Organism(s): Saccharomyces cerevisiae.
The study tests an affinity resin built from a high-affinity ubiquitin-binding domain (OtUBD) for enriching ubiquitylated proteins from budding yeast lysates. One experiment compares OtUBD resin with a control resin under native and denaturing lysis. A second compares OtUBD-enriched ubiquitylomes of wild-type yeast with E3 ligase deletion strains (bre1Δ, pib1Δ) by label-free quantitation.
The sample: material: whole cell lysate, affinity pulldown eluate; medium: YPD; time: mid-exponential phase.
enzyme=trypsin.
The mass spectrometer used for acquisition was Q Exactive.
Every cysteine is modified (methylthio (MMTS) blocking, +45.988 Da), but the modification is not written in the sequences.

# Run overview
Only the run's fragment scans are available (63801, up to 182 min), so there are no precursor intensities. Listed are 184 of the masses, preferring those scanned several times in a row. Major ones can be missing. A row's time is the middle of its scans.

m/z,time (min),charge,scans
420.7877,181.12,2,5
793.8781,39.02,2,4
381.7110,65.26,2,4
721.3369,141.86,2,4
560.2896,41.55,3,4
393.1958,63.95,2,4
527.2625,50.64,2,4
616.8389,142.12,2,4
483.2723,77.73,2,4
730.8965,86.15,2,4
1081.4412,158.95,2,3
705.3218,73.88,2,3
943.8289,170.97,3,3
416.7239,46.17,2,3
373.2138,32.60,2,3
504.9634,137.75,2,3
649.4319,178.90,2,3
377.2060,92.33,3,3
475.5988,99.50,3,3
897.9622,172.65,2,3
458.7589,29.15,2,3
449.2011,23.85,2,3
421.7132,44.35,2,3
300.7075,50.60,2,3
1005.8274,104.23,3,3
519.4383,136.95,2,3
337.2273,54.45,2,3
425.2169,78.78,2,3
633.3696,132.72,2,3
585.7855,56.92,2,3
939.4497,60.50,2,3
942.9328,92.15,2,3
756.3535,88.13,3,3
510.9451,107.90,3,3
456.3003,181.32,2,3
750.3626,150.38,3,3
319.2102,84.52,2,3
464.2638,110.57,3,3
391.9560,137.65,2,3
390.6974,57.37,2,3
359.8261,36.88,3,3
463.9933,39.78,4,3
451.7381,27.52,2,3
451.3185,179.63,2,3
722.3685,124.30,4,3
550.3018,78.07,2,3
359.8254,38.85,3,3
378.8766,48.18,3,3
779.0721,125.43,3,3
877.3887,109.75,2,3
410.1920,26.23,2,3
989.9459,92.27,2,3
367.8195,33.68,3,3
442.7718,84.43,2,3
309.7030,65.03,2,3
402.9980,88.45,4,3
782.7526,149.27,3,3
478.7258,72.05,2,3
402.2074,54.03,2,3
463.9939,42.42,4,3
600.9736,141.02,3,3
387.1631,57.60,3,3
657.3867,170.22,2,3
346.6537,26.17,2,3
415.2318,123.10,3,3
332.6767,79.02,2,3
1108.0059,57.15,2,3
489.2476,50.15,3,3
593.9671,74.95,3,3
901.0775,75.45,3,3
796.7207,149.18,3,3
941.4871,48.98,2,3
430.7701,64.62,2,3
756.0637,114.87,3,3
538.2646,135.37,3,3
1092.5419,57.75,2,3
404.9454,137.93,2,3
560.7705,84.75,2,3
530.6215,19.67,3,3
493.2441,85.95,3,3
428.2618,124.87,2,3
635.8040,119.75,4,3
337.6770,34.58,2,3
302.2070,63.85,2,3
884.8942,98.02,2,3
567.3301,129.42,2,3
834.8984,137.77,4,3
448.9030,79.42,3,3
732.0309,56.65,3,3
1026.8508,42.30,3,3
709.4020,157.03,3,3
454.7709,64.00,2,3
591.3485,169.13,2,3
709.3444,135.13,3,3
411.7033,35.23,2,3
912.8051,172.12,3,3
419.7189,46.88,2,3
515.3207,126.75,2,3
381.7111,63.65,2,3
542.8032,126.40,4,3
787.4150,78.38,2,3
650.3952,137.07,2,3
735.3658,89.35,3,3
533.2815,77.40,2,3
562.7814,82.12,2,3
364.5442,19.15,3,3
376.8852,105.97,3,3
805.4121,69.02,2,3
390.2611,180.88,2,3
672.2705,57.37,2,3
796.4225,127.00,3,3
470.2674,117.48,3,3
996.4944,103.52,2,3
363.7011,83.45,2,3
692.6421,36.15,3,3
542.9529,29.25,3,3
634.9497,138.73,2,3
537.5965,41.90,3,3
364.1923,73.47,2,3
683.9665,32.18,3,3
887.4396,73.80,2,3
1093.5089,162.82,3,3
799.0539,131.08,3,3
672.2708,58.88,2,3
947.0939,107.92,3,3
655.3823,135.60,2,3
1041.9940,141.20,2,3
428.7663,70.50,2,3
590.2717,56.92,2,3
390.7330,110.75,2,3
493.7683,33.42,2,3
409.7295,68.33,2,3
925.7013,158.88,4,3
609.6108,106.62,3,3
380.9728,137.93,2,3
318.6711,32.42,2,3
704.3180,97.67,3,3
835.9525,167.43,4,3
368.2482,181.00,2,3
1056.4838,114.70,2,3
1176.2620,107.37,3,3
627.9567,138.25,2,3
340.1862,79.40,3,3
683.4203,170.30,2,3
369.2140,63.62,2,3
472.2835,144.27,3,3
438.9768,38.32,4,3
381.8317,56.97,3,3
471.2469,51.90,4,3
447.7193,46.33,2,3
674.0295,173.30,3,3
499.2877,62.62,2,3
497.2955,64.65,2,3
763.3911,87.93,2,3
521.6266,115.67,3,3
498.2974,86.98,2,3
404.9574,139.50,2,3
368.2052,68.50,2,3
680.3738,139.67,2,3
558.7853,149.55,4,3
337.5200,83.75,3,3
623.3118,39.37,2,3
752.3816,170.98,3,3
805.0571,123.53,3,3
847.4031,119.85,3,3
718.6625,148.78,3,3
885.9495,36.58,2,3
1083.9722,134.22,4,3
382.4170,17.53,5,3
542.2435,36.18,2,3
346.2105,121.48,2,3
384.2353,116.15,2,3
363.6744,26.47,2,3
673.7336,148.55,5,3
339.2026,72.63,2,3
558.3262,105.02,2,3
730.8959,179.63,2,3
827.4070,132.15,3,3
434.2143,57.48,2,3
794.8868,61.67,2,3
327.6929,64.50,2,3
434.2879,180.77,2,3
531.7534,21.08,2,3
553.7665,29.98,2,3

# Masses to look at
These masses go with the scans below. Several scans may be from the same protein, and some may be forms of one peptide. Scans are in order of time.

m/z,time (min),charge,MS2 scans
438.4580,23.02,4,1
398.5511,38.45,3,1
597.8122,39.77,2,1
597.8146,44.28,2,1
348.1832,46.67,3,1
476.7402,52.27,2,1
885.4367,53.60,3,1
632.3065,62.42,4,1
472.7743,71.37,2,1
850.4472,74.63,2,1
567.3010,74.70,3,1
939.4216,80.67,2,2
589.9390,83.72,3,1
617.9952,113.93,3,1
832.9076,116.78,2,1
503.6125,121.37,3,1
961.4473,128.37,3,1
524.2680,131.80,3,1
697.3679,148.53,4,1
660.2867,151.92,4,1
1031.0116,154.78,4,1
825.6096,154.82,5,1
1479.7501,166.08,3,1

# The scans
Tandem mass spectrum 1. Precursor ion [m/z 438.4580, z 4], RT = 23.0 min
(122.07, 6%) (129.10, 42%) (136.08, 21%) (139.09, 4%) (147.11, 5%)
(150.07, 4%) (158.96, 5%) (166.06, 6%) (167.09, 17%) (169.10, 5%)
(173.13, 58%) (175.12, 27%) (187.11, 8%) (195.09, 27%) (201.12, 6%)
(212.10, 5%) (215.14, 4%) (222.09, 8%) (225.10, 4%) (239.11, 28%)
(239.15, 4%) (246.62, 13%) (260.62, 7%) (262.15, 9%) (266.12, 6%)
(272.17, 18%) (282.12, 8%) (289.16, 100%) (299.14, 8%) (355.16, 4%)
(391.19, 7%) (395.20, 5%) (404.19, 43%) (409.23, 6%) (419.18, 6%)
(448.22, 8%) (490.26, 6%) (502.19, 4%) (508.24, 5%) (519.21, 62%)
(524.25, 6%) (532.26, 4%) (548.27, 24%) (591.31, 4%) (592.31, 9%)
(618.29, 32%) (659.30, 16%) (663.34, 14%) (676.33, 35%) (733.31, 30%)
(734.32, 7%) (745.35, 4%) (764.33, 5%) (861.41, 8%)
Putative peptide: THSGHLEQKDVDDNR
Estimated confidence: high, 99%
Peak annotations:
- y1, 175.12
- y2, 289.16
- y3, 404.19
- y4, 519.21
- y5, 618.29
- y6, 733.31
- y7, 861.41
- b2, 239.11
- b5²⁺, 260.62
- y4-NH3, 502.19
- internal GH-CO, 167.09
- internal GH, 195.09
- internal HSG, 282.12
- internal SGHL, 395.20
- internal HSGH, 419.18

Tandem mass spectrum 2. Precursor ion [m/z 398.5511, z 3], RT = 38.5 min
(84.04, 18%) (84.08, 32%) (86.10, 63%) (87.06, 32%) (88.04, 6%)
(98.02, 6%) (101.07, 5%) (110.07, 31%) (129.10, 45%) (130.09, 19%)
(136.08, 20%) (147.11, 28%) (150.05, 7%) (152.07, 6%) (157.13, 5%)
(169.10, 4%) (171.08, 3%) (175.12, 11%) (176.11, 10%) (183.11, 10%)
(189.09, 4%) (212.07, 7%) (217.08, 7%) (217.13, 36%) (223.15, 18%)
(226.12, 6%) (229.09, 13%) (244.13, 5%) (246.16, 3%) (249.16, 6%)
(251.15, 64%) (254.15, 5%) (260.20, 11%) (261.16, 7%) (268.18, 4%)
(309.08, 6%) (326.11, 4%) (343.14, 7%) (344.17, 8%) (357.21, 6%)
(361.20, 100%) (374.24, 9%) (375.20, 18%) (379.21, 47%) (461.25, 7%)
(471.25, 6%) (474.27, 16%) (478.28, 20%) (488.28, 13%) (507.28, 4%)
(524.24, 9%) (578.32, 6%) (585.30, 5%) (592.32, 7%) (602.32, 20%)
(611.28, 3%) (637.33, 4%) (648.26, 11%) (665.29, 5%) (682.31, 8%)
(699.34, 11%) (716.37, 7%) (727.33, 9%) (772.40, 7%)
Putative peptide: HLQVNNNNLK
Estimated confidence: high, 99%
Peak annotations:
- y1, 147.11
- y2, 260.20
- y3, 374.24
- y4, 488.28
- y5, 602.32
- y6, 716.37
- b2, 251.15
- b3, 379.21
- b4, 478.28
- b5, 592.32
- y1-H2O, 129.10
- y1-NH3, 130.09
- y3-NH3, 357.21
- y4-NH3, 471.25
- y5-NH3, 585.30
- y6-NH3, 699.34
- b3-H2O, 361.20
- b4-NH3, 461.25
- a2, 223.15
- internal NN, 229.09
- internal NNN, 343.14
- Q-NH3 immonium, 84.04
- K-NH3 immonium, 84.08
- L/I immonium, 86.10
- N immonium, 87.06
- Q immonium, 101.07
- H immonium, 110.07

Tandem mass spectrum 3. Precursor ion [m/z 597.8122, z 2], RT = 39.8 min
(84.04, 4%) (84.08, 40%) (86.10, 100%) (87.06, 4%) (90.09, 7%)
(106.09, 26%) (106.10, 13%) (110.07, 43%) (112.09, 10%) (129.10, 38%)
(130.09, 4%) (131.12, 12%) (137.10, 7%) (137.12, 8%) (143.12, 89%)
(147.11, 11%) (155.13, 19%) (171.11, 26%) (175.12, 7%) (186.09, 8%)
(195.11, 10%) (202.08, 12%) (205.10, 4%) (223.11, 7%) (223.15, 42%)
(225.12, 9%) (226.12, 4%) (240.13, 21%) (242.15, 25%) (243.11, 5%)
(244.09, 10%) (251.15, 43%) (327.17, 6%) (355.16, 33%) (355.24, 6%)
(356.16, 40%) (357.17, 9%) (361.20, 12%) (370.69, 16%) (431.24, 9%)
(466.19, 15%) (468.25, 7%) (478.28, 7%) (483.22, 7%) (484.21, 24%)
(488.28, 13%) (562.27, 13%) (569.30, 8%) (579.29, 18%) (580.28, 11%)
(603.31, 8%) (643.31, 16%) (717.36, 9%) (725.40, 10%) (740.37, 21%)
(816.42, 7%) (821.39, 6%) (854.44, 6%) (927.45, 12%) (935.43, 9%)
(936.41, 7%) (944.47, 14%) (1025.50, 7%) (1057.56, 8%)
Compared with scan 2, this peptide measures about 0.98 Da heavier. The peaks in common include scan 2's b2, b4, y1 and y4. Shifted by that mass: that scan's y5 to 603.31, y6 to 717.36.
Putative peptide: HLQVNN[+0.9840]NNLK
Estimated confidence: fairly high, 90%
Peak annotations:
- y1, 147.11
- y4, 488.28
- y5, 603.31
- y6, 717.36
- y7, 816.42
- y8, 944.47
- y9, 1057.56
- b2, 251.15
- b4, 478.28
- b7, 821.39
- b8, 935.43
- y1-H2O, 129.10
- y1-NH3, 130.09
- y8-NH3, 927.45
- b3-H2O, 361.20
- a2, 223.15
- Q-NH3 immonium, 84.04
- K-NH3 immonium, 84.08
- L/I immonium, 86.10
- N immonium, 87.06
- H immonium, 110.07

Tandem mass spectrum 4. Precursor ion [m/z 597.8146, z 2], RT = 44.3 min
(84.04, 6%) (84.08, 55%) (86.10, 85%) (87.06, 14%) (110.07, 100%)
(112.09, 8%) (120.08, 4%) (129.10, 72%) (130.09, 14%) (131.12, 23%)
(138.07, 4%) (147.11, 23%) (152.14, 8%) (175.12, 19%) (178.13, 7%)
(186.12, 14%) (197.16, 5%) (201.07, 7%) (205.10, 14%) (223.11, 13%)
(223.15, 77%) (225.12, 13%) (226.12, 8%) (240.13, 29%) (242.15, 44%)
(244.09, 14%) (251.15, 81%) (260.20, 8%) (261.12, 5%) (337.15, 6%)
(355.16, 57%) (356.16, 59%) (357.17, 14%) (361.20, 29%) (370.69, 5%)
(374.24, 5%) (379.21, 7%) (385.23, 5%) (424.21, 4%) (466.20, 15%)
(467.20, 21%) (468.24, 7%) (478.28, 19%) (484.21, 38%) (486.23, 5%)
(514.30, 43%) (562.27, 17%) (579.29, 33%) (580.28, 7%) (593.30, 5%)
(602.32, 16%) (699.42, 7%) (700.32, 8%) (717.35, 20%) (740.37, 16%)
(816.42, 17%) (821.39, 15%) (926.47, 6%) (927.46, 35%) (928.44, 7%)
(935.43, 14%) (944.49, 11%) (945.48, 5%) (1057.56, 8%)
The same precursor as scan 3, but 5 min later. A modification may sit on another residue here, which would move the fragments between the two sites. The peaks in common include that scan's b4, b7, b8, y1, y6, y7, y8 and y9.
Putative peptide: HLQVN[+0.9840]NNNLK
Estimated confidence: fairly high, 95%
Peak annotations:
- y1, 147.11
- y2, 260.20
- y3, 374.24
- y5, 602.32
- y6, 717.35
- y7, 816.42
- y8, 944.49
- y9, 1057.56
- b2, 251.15
- b3, 379.21
- b4, 478.28
- b5, 593.30
- b7, 821.39
- b8, 935.43
- y1-H2O, 129.10
- y1-NH3, 130.09
- y6-NH3, 700.32
- y8-NH3, 927.46
- b3-H2O, 361.20
- a2, 223.15
- internal LQ, 242.15
- Q-NH3 immonium, 84.04
- K-NH3 immonium, 84.08
- L/I immonium, 86.10
- N immonium, 87.06
- H immonium, 110.07

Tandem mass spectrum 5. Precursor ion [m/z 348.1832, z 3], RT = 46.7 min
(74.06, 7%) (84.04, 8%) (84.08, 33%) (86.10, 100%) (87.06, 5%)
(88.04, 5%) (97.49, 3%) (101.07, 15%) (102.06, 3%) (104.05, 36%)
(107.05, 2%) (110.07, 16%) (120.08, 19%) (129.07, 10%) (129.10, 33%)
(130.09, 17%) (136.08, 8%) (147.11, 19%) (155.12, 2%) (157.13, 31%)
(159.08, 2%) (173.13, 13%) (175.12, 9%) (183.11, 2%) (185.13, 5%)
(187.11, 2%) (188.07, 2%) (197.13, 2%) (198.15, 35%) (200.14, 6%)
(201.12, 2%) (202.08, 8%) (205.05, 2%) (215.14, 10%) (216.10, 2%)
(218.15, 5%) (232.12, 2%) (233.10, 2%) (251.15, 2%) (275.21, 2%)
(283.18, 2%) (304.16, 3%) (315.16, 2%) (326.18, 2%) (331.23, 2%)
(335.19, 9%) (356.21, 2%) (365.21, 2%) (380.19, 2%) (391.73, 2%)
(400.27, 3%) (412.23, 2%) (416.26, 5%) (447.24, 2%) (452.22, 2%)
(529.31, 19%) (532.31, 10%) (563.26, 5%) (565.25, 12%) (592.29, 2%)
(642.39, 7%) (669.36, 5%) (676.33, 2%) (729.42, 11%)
Putative peptide: MEIHSNLAK
Estimated confidence: high, 99%
Peak annotations:
- y1, 147.11
- y1²⁺, 74.06
- y2, 218.15
- y3, 331.23
- y5, 532.31
- y6, 669.36
- y6²⁺, 335.19
- y7²⁺, 391.73
- y1-H2O, 129.10
- y1-NH3, 130.09
- y2-H2O, 200.14
- y2-NH3, 201.12
- y6-H2O²⁺, 326.18
- y8-H2O²⁺, 447.24
- a2, 233.10
- internal SNL, 315.16
- internal EIH, 380.19
- E-H2O immonium, 84.04
- K-NH3 immonium, 84.08
- L/I immonium, 86.10
- N immonium, 87.06
- E immonium, 102.06
- M immonium, 104.05
- H immonium, 110.07
Probably mixed in: AIGASIERPK/3 at m/z 347.87, with b2 185.13, y3 400.27, y4 529.31, y5 642.39, y6 729.42

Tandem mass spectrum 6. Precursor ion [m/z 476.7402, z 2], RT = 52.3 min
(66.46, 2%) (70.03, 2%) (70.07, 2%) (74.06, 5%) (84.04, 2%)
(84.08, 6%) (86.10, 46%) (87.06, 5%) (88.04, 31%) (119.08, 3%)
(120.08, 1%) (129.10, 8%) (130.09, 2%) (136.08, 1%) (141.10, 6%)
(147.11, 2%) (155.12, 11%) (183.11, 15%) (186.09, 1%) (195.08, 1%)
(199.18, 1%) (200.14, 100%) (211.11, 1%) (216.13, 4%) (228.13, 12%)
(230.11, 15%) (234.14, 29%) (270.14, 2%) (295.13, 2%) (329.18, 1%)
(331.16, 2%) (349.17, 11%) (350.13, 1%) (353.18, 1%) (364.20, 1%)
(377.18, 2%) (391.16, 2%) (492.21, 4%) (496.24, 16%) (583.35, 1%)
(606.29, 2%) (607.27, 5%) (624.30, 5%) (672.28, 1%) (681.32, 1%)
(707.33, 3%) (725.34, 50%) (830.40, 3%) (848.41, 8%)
Putative peptide: NITQFDSK
Estimated confidence: high, 99%
Peak annotations:
- y1, 147.11
- y2, 234.14
- y3, 349.17
- y4, 496.24
- y5, 624.30
- y6, 725.34
- b2, 228.13
- b3, 329.18
- y1-H2O, 129.10
- y1-NH3, 130.09
- y2-H2O, 216.13
- y3-H2O, 331.16
- y5-H2O, 606.29
- y5-NH3, 607.27
- y6-H2O, 707.33
- b2-NH3, 211.11
- a1, 87.06
- a2, 200.14
- internal TQ, 230.11
- internal FDS, 350.13
- internal TQF, 377.18
- internal QFD, 391.16
- internal TQFD, 492.21
- T immonium, 74.06
- Q-NH3 immonium, 84.04
- K-NH3 immonium, 84.08
- L/I immonium, 86.10
- D immonium, 88.04
- F immonium, 120.08

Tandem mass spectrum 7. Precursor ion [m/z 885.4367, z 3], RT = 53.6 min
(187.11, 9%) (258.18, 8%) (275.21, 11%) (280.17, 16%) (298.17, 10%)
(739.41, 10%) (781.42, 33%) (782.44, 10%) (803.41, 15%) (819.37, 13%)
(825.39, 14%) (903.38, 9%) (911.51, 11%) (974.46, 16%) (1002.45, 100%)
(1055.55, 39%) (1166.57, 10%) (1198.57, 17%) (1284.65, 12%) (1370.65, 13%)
Putative peptide: DVDDNRTSVPVTATQGSGHEDVVKK
Estimated confidence: fairly high, 90%
Peak annotations:
- y2, 275.21
- y10, 1055.55
- y12, 1284.65
- b8, 903.38
- b9, 1002.45
- b11, 1198.57
- b13, 1370.65
- y2-NH3, 258.18
- y11-NH3, 1166.57
- a2, 187.11
- a9, 974.46

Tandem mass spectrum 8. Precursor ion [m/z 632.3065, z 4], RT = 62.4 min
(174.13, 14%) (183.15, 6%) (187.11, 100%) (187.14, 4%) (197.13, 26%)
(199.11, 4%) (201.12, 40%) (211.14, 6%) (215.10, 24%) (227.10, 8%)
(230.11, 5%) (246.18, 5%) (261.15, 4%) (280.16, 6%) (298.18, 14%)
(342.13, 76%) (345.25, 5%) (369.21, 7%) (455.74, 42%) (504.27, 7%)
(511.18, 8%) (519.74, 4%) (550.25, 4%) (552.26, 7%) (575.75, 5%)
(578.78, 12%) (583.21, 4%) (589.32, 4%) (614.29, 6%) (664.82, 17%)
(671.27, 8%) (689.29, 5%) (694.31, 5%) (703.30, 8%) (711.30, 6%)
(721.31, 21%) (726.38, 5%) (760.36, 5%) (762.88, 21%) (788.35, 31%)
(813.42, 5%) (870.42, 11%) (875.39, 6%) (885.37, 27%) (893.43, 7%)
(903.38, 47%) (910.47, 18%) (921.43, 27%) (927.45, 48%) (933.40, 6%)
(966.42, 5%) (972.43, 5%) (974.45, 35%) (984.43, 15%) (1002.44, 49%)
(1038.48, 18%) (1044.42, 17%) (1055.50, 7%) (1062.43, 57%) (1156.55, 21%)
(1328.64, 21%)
Compared with scan 7, the neutral mass is about 128.09 Da lighter. The peaks in common include scan 7's b8 and b9. Shifted by that mass: scan 7's y10 to 927.45 (y9 here), y12 to 1156.55 (y11 here).
Putative peptide: DVDDNRTSVPVTATQGSGHEDVVK
Estimated confidence: high, 99%
Peak annotations:
- y2, 246.18
- y3, 345.25
- y5, 589.32
- y6, 726.38
- y8, 870.42
- y9, 927.45
- y10, 1055.50
- y11, 1156.55
- y11²⁺, 578.78
- y13, 1328.64
- y13²⁺, 664.82
- y15²⁺, 762.88
- b2, 215.10
- b8, 903.38
- b9, 1002.44
- b10²⁺, 550.25
- y10-NH3, 1038.48
- y10-NH3²⁺, 519.74
- b8-H2O, 885.37
- b9-H2O, 984.43
- a2, 187.11
- a9, 974.45
- internal VP, 197.13
- internal VT, 201.12
- internal TQ, 230.11
- internal PVT-H2O, 280.16
- internal PVT, 298.18
- internal PVTA, 369.21

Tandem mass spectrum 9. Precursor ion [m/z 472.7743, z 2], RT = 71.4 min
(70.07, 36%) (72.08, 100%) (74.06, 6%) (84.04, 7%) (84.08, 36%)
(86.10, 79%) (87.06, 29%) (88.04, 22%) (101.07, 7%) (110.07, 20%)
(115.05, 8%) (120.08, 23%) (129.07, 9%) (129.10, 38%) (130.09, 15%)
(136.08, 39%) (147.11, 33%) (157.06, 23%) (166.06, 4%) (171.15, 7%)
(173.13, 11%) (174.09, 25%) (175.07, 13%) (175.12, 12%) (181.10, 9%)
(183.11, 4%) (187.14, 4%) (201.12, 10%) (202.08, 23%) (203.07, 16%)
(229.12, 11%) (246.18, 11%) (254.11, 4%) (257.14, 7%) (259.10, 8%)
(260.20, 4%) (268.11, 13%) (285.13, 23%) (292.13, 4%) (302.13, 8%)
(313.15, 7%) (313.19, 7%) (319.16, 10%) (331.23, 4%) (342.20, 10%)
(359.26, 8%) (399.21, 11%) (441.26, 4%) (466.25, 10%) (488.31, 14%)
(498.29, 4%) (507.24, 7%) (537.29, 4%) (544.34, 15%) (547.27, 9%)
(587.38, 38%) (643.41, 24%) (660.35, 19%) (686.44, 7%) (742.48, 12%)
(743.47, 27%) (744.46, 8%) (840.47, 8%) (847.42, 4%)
Putative peptide: NSGVVELVK
Estimated confidence: high, 99%
Peak annotations:
- y1, 147.11
- y2, 246.18
- y3, 359.26
- y4, 488.31
- y5, 587.38
- y6, 686.44
- y7, 743.47
- b2, 202.08
- b3, 259.10
- y1-H2O, 129.10
- y1-NH3, 130.09
- a1, 87.06
- a2, 174.09
- internal VE-CO, 201.12
- internal VE, 229.12
- internal VEL, 342.20
- V immonium, 72.08
- E-H2O immonium, 84.04
- K-NH3 immonium, 84.08
- L/I immonium, 86.10

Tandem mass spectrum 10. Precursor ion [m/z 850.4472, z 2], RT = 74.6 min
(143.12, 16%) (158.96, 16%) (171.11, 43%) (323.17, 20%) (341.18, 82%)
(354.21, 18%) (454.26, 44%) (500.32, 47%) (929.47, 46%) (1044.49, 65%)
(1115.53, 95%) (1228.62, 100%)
Putative peptide: AVTSIIADADENPQKK
Estimated confidence: fairly high, 90%
Peak annotations:
- y4, 500.32
- y8, 929.47
- y9, 1044.49
- y10, 1115.53
- y11, 1228.62
- b2, 171.11
- b4-H2O, 341.18
- b5-H2O, 454.26
- a2, 143.12
- internal PQK, 354.21

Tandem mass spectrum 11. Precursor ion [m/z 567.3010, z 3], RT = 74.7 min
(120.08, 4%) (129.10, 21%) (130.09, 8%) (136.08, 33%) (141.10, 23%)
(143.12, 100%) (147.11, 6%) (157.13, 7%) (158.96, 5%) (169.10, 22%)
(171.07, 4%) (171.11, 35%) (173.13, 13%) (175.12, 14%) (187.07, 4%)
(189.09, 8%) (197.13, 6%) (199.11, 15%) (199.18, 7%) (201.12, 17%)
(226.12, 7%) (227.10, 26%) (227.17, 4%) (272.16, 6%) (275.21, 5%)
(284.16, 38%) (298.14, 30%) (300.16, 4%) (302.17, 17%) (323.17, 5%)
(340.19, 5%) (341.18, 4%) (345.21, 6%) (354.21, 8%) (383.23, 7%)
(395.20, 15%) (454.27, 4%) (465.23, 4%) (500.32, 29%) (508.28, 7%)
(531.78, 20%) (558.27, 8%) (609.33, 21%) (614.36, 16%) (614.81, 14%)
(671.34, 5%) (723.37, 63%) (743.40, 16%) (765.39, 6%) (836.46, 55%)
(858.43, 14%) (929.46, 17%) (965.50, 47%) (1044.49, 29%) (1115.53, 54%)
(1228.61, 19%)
Same neutral mass as scan 10, in a different charge state and at about the same time. Shared peaks include that scan's b2, y4, y8, y9, y10 and y11.
Putative peptide: AVTSIIADADENPQKK
Estimated confidence: high, 99%
Peak annotations:
- y1, 147.11
- y2, 275.21
- y4, 500.32
- y5, 614.36
- y6, 743.40
- y7, 858.43
- y8, 929.46
- y8²⁺, 465.23
- y9, 1044.49
- y10, 1115.53
- y10²⁺, 558.27
- y11, 1228.61
- y11²⁺, 614.81
- y12²⁺, 671.34
- y14²⁺, 765.39
- b2, 171.11
- b3, 272.16
- y1-H2O, 129.10
- y1-NH3, 130.09
- b4-H2O, 341.18
- b5-H2O, 454.27
- a2, 143.12
- internal TS-H2O, 171.07
- internal VT-CO, 173.13
- internal AD, 187.07
- internal TS, 189.09
- internal II-CO, 199.18
- internal VT, 201.12
- internal PQ, 226.12
- internal II, 227.17
- internal TSI-H2O, 284.16
- internal IAD, 300.16
- internal TSI, 302.17
- internal PQK, 354.21
Probably mixed in: APEINTIGYR/2 at m/z 567.30, with b2 169.10, y1 175.12, b3 298.14, y3 395.20, y4 508.28, y5 609.33, y6 723.37, y7 836.46, y8 965.50

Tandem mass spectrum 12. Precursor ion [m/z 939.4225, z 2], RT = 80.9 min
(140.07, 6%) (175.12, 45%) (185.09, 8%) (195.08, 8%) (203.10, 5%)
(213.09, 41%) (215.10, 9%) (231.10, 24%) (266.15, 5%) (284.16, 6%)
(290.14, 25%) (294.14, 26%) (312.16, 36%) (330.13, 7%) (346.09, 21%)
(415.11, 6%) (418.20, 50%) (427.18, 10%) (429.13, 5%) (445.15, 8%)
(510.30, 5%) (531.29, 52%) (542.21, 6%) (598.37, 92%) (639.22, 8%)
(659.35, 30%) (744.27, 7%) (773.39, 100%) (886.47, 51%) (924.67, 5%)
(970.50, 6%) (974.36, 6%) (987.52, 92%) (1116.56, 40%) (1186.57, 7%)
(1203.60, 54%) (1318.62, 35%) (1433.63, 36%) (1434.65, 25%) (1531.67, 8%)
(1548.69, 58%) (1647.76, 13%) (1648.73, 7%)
Putative peptide: ETVDDDSETLNQLQDR
Estimated confidence: high, 99%
Peak annotations:
- y1, 175.12
- y2, 290.14
- y3, 418.20
- y4, 531.29
- y5, 659.35
- y6, 773.39
- y7, 886.47
- y8, 987.52
- y9, 1116.56
- y10, 1203.60
- y11, 1318.62
- y13, 1548.69
- y14, 1647.76
- b2, 231.10
- y8-NH3, 970.50
- y10-NH3, 1186.57
- b2-H2O, 213.09
- b3-H2O, 312.16
- b4-H2O, 427.18
- b5-H2O, 542.21
- b7-H2O, 744.27
- b9-H2O, 974.36
- a2, 203.10
- internal VD, 215.10
- internal VDD, 330.13
- internal DDD, 346.09
- internal VDDD, 445.15

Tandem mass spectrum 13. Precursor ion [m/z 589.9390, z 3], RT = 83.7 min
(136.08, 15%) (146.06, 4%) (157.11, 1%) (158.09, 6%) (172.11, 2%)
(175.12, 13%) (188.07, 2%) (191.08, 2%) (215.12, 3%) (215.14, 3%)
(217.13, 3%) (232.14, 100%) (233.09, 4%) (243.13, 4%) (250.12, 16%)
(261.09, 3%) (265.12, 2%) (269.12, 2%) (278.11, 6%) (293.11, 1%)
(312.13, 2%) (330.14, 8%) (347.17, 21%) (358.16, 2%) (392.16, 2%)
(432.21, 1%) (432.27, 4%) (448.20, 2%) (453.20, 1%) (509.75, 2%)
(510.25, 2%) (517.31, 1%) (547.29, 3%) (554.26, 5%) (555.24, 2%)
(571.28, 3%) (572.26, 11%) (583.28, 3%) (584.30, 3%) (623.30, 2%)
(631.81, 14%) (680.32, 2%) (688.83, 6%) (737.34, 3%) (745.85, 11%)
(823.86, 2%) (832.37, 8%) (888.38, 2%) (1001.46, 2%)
Putative peptide: NYNNPFLNEDDTRR
Estimated confidence: high, 99%
Peak annotations:
- y1, 175.12
- y3, 432.27
- y4, 547.29
- y7²⁺, 453.20
- y8²⁺, 509.75
- y9²⁺, 583.28
- y10²⁺, 631.81
- y11²⁺, 688.83
- y12²⁺, 745.85
- b2, 278.11
- b3, 392.16
- y1-H2O, 157.11
- y1-NH3, 158.09
- y7-NH3, 888.38
- y8-NH3, 1001.46
- y10-NH3²⁺, 623.30
- y11-NH3²⁺, 680.32
- y12-NH3²⁺, 737.34
- b2-NH3, 261.09
- a2, 250.12
- Y immonium, 136.08
- y8²⁺+i, 510.25

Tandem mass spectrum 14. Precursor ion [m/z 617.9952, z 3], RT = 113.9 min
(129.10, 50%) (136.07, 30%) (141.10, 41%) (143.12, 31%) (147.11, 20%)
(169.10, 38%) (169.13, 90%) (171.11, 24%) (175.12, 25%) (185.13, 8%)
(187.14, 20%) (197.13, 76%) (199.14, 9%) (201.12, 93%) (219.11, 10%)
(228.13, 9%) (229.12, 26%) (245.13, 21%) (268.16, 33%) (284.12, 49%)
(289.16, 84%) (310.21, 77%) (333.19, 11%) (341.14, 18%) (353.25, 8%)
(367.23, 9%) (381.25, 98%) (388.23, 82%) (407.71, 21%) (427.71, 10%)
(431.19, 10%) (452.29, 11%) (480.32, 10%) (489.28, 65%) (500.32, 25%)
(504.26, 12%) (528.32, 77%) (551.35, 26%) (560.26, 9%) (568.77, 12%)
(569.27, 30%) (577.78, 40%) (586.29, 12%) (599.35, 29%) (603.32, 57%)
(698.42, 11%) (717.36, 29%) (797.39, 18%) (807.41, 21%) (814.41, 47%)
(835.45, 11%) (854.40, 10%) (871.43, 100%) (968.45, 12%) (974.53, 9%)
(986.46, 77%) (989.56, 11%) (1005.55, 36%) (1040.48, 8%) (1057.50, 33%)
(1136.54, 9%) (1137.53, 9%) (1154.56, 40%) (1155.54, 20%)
Putative peptide: VAPVLAFPADGPNNTVGGR
Estimated confidence: high, 99%
Peak annotations:
- y1, 175.12
- y3, 289.16
- y4, 388.23
- y5, 489.28
- y6, 603.32
- y7, 717.36
- y8, 814.41
- y8²⁺, 407.71
- y9, 871.43
- y10, 986.46
- y11, 1057.50
- y12, 1154.56
- y12²⁺, 577.78
- b2, 171.11
- b3, 268.16
- b4, 367.23
- b5, 480.32
- b6, 551.35
- b7, 698.42
- y6-NH3, 586.29
- y8-NH3, 797.39
- y9-NH3, 854.40
- y9-NH3²⁺, 427.71
- y10-H2O, 968.45
- y11-NH3, 1040.48
- y12-H2O, 1136.54
- y12-NH3, 1137.53
- y12-H2O²⁺, 568.77
- y12-NH3²⁺, 569.27
- a2, 143.12
- internal AP-CO, 141.10
- internal AP, 169.10
- internal PV-CO, 169.13
- internal LA, 185.13
- internal PV, 197.13
- internal TV, 201.12
- internal AF, 219.11
- internal FP, 245.13
- internal PAD, 284.12
- internal PVL, 310.21
- internal PADG, 341.14
- internal APVL, 381.25
- internal FPAD, 431.19
- internal PVLAF, 528.32

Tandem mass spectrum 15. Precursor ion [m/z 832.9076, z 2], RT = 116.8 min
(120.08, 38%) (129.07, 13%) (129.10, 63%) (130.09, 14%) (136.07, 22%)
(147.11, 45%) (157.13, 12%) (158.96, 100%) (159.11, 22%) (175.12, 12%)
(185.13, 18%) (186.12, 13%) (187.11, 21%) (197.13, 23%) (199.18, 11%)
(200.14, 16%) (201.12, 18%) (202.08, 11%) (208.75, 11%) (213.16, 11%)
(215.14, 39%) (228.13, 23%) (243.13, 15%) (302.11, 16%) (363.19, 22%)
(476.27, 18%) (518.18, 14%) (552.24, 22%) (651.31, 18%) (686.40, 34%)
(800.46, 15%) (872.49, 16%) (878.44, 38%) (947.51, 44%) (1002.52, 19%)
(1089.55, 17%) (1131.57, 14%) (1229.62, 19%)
Putative peptide: SSNNDSIFNPIISEK
Estimated confidence: high, 99%
Peak annotations:
- y1, 147.11
- y3, 363.19
- y4, 476.27
- y6, 686.40
- y7, 800.46
- y8, 947.51
- b5, 518.18
- y1-H2O, 129.10
- y1-NH3, 130.09
- F immonium, 120.08

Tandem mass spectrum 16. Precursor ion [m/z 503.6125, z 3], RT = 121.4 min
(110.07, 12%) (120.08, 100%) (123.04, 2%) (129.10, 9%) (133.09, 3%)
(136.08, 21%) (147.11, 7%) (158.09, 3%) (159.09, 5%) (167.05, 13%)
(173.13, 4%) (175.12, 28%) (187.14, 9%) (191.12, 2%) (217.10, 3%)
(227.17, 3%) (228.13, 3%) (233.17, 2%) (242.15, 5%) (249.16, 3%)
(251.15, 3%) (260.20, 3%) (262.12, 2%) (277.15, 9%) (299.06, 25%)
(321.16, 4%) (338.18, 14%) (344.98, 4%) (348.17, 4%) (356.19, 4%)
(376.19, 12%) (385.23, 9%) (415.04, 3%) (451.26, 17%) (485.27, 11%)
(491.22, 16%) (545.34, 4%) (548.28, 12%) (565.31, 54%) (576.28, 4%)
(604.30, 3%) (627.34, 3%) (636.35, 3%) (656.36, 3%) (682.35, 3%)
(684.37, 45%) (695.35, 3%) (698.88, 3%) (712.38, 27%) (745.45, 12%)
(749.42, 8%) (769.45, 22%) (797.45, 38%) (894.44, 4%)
Putative peptide: ILRDEGLFNLYR
Estimated confidence: high, 99%
Peak annotations:
- y1, 175.12
- y2, 338.18
- y3, 451.26
- y4, 565.31
- y5, 712.38
- b2, 227.17
- b6, 684.37
- b7, 797.45
- y1-NH3, 158.09
- y2-NH3, 321.16
- y4-NH3, 548.28
- y5-NH3, 695.35
- a7, 769.45
- internal NL, 228.13
- internal LY-CO, 249.16
- internal FN, 262.12
- internal LY, 277.15
- F immonium, 120.08
- Y immonium, 136.08

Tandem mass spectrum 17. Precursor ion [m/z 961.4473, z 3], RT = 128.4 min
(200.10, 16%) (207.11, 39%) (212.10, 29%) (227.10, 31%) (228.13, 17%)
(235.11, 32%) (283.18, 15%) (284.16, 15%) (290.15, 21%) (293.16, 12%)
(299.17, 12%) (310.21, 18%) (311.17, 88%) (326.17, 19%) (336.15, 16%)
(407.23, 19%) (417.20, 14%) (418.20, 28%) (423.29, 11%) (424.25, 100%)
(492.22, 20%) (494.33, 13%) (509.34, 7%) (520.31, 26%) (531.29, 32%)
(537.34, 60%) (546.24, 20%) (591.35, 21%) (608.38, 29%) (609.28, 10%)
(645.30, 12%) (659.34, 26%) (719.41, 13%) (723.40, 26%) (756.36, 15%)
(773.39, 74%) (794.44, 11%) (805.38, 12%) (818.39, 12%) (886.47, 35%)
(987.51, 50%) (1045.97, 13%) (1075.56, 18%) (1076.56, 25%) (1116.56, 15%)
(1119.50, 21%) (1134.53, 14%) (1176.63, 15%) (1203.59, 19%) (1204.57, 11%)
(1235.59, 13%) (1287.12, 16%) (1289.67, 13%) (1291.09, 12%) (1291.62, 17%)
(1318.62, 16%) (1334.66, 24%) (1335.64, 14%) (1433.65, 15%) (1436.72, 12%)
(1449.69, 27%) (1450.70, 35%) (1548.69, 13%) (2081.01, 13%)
Against scan 12, the neutral mass is about 1004.49 Da heavier. The peaks in common include that scan's y5, y6, y7, y8, y9, y10, y11 and y13. Moved by the same mass: scan 12's b2 to 1235.59 (b11 here).
Putative peptide: STLDEVFGRETVDDDSETLNQLQDR
Estimated confidence: high, 99%
Peak annotations:
- y2, 290.15
- y3, 418.20
- y4, 531.29
- y5, 659.34
- y6, 773.39
- y7, 886.47
- y8, 987.51
- y9, 1116.56
- y10, 1203.59
- y11, 1318.62
- y12, 1433.65
- y13, 1548.69
- y18²⁺, 1045.97
- y19²⁺, 1119.50
- y22²⁺, 1291.09
- b4, 417.20
- b5, 546.24
- b6, 645.30
- b10, 1134.53
- b11, 1235.59
- b12, 1334.66
- b13, 1449.69
- y6-NH3, 756.36
- b3-H2O, 284.16
- b11-H2O²⁺, 609.28
- b13+i, 1450.70

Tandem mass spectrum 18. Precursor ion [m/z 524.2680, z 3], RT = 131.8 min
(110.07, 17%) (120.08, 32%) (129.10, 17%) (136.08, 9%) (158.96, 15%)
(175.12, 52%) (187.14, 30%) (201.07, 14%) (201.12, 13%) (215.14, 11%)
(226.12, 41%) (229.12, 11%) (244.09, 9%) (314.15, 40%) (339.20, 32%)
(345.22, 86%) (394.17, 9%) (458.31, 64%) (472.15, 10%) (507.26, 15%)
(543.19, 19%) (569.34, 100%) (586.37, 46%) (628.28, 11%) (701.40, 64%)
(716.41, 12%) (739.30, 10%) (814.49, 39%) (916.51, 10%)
Putative peptide: no reliable match

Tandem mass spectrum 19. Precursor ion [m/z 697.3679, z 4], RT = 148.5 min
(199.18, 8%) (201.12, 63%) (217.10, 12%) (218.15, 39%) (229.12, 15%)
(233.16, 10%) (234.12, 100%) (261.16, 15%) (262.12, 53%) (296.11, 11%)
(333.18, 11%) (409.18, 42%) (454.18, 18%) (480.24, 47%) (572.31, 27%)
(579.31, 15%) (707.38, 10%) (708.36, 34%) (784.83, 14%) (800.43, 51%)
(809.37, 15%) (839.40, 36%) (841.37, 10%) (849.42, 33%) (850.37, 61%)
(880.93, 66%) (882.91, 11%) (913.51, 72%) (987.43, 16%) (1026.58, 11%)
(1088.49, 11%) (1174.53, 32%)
Putative peptide: KPFAQIDLLPNREPLSQMEVFDAK
Estimated confidence: fairly high, 90%
Peak annotations:
- y2, 218.15
- y3, 333.18
- y4, 480.24
- y5, 579.31
- y6, 708.36
- y7, 839.40
- y15²⁺, 880.93
- b5, 572.31
- b7, 800.43
- b8, 913.51
- b9, 1026.58
- y2-NH3, 201.12
- internal ID, 229.12
- internal PNREPL, 707.38

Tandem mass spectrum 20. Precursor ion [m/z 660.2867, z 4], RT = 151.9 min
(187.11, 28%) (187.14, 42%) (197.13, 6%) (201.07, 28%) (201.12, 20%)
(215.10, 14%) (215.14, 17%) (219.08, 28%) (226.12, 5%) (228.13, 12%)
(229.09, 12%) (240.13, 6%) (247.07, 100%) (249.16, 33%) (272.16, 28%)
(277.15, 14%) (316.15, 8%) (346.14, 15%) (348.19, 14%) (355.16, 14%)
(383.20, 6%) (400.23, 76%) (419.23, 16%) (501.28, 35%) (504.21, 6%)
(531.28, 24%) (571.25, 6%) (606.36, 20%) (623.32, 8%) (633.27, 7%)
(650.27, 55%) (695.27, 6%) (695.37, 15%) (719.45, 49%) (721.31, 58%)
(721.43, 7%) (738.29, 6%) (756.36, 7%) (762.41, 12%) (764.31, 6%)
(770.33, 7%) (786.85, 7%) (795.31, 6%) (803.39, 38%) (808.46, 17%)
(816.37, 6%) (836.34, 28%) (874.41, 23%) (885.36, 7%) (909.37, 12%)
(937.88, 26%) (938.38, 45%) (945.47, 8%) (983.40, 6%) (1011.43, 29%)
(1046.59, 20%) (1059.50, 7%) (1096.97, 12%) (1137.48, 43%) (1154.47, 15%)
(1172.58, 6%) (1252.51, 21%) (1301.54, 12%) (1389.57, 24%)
Putative peptide: MDVTGLFGGSFHHDGPFDACTPQR
Estimated confidence: high, 99%
Peak annotations:
- y3, 400.23
- y4, 501.28
- y5, 650.27
- y6, 721.31
- y7, 836.34
- y8, 983.40
- y10, 1137.48
- y11, 1252.51
- y12, 1389.57
- y16²⁺, 909.37
- y17²⁺, 937.88
- y18²⁺, 1011.43
- b2, 247.07
- b3, 346.14
- b5, 504.21
- y3-NH3, 383.20
- a2, 219.08
- internal DV-CO, 187.11
- internal VT, 201.12
- internal DV, 215.10
- internal PQ, 226.12
- internal TGL, 272.16
- internal DVT, 316.15
- internal TGLF, 419.23
- y17²⁺+i, 938.38

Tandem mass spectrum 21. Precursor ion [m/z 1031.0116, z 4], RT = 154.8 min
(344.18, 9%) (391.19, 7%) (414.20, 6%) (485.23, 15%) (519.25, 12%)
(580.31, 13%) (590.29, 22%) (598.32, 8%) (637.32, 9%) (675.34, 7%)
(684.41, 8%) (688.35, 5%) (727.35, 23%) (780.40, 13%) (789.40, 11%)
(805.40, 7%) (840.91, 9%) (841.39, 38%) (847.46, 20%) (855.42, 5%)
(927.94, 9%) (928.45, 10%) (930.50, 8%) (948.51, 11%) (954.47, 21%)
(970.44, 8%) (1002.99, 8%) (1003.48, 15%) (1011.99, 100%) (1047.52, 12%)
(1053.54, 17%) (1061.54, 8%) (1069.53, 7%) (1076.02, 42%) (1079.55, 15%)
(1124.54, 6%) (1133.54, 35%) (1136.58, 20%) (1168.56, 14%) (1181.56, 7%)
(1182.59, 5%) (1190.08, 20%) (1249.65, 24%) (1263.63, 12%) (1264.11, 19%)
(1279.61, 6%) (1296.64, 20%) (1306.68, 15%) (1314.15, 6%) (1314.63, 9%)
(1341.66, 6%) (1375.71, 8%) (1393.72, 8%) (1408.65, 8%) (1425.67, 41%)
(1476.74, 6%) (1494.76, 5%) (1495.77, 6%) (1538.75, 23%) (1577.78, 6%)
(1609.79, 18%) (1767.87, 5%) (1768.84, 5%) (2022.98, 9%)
Putative peptide: TELVHGPITMGLGSTTFLDGAPASSAAIEQDVINHAQESR
Estimated confidence: high, 99%
Peak annotations:
- y3, 391.19
- y4, 519.25
- y5, 590.29
- y6, 727.35
- y7, 841.39
- y8, 954.47
- y9, 1053.54
- y10, 1168.56
- y11, 1296.64
- y12, 1425.67
- y13, 1538.75
- y14, 1609.79
- y14²⁺, 805.40
- y15²⁺, 840.91
- y16, 1767.87
- y17²⁺, 927.94
- y19, 2022.98
- y19²⁺, 1011.99
- y20²⁺, 1047.52
- y21²⁺, 1076.02
- y22²⁺, 1133.54
- y23²⁺, 1190.08
- y25²⁺, 1314.15
- b3, 344.18
- b5, 580.31
- b6, 637.32
- b8, 847.46
- b9, 948.51
- b10, 1079.55
- b11, 1136.58
- b12, 1249.65
- b13, 1306.68
- b14, 1393.72
- b15, 1494.76
- y11-NH3, 1279.61
- y12-NH3, 1408.65
- y19-H2O²⁺, 1002.99
- y19-NH3²⁺, 1003.48
- y22-H2O²⁺, 1124.54
- y23-NH3²⁺, 1181.56
- b9-H2O, 930.50
- b10-H2O, 1061.54
- b14-H2O, 1375.71
- b14-H2O²⁺, 688.35
- b15-H2O, 1476.74
- b16-H2O, 1577.78
- b16-H2O²⁺, 789.40
- internal PASSA, 414.20
- internal PASSAA, 485.23
- b15+i, 1495.77

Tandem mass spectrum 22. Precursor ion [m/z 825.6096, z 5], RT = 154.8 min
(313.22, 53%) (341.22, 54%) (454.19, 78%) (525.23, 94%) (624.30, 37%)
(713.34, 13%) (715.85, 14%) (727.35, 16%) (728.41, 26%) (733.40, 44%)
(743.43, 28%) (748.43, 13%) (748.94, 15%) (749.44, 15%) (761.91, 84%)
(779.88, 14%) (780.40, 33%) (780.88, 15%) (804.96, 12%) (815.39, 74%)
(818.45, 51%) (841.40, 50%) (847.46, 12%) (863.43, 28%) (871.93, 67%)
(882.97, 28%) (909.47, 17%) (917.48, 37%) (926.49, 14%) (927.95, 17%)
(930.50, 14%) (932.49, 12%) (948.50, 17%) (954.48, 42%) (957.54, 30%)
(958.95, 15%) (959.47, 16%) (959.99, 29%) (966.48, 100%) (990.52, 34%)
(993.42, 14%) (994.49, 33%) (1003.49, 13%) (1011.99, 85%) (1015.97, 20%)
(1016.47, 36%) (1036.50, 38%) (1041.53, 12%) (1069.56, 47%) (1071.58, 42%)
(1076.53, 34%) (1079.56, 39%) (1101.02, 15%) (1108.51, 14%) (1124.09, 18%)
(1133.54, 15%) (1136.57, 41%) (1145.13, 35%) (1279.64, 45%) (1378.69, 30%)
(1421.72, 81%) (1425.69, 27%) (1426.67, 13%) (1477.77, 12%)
Putative peptide: TELVHGPITMGLGSTTFLDGAPASSAAIEQDVINHAQESR with an M+3 precursor
Estimated confidence: fairly high, 90%
Peak annotations:
- y6, 727.35
- y7, 841.40
- y8, 954.48
- y12, 1425.69
- y12²⁺, 713.34
- y17²⁺, 927.95
- y19²⁺, 1011.99
- y22²⁺, 1133.54
- b8, 847.46
- b9, 948.50
- b10, 1079.56
- b11, 1136.57
- b17²⁺, 871.93
- y9-NH3, 1036.50
- y19-NH3²⁺, 1003.49
- b9-H2O, 930.50

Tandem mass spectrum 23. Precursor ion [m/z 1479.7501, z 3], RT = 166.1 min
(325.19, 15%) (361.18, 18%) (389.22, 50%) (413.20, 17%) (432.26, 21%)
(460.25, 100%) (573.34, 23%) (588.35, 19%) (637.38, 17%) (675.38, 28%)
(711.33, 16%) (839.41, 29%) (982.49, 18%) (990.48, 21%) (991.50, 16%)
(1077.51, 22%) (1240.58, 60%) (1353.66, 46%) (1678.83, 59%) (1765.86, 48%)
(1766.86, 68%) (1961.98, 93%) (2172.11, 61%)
Putative peptide: unknown

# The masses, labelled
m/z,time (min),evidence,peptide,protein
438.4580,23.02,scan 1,THSGHLEQKDVDDNR,YHR097C
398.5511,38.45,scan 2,HLQVNNNNLK,YHR097C
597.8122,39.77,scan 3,HLQVNN[+0.9840]NNLK,YHR097C
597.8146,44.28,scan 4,HLQVN[+0.9840]NNNLK,YHR097C
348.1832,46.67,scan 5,MEIHSNLAK,NUS1
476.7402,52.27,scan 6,NITQFDSK,YHR097C
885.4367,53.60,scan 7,DVDDNRTSVPVTATQGSGHEDVVKK,YHR097C
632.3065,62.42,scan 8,DVDDNRTSVPVTATQGSGHEDVVK,YHR097C
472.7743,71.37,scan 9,NSGVVELVK,NSA1
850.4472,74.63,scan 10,AVTSIIADADENPQKK,NUS1
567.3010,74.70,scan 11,AVTSIIADADENPQKK,NUS1
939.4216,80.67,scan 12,ETVDDDSETLNQLQDR,YHR097C
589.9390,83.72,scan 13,NYNNPFLNEDDTRR,YHR097C
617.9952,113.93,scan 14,VAPVLAFPADGPNNTVGGR,YHR097C
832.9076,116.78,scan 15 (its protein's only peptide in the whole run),SSNNDSIFNPIISEK,ASH1 (rests on one peptide)
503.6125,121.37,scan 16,ILRDEGLFNLYR,GGC1
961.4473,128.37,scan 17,STLDEVFGRETVDDDSETLNQLQDR,YHR097C
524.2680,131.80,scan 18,unknown,-
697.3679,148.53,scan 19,KPFAQIDLLPNREPLSQMEVFDAK,NSA1
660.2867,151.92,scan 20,MDVTGLFGGSFHHDGPFDACTPQR,YHR097C
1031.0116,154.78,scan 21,TELVHGPITMGLGSTTFLDGAPASSAAIEQDVINHAQESR,YHR097C
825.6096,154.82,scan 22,TELVHGPITMGLGSTTFLDGAPASSAAIEQDVINHAQESR with an M+3 precursor,YHR097C
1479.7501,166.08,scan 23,unknown,-

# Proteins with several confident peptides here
- Scans 1, 2, 3, 4, 6, 7, 8, 12, 13, 14, 17, 20, 21 and 22: 11 peptides of Uncharacterized protein YHR097C (YHR097C, P38809). These scans cover residues 40-53, 136-159, 165-183, 188-212, 235-242, 245-284, 300-309 and 313-346 of its 366 residues.
- Scans 5, 10 and 11: 2 peptides of Dehydrodolichyl diphosphate synthase complex subunit NUS1 (NUS1, Q12063). These scans cover residues 57-72 and 212-220 of its 375 residues.
- Scans 9 and 19: 2 peptides of Ribosome biogenesis protein NSA1 (NSA1, P53136). These scans cover residues 63-71 and 289-312 of its 463 residues.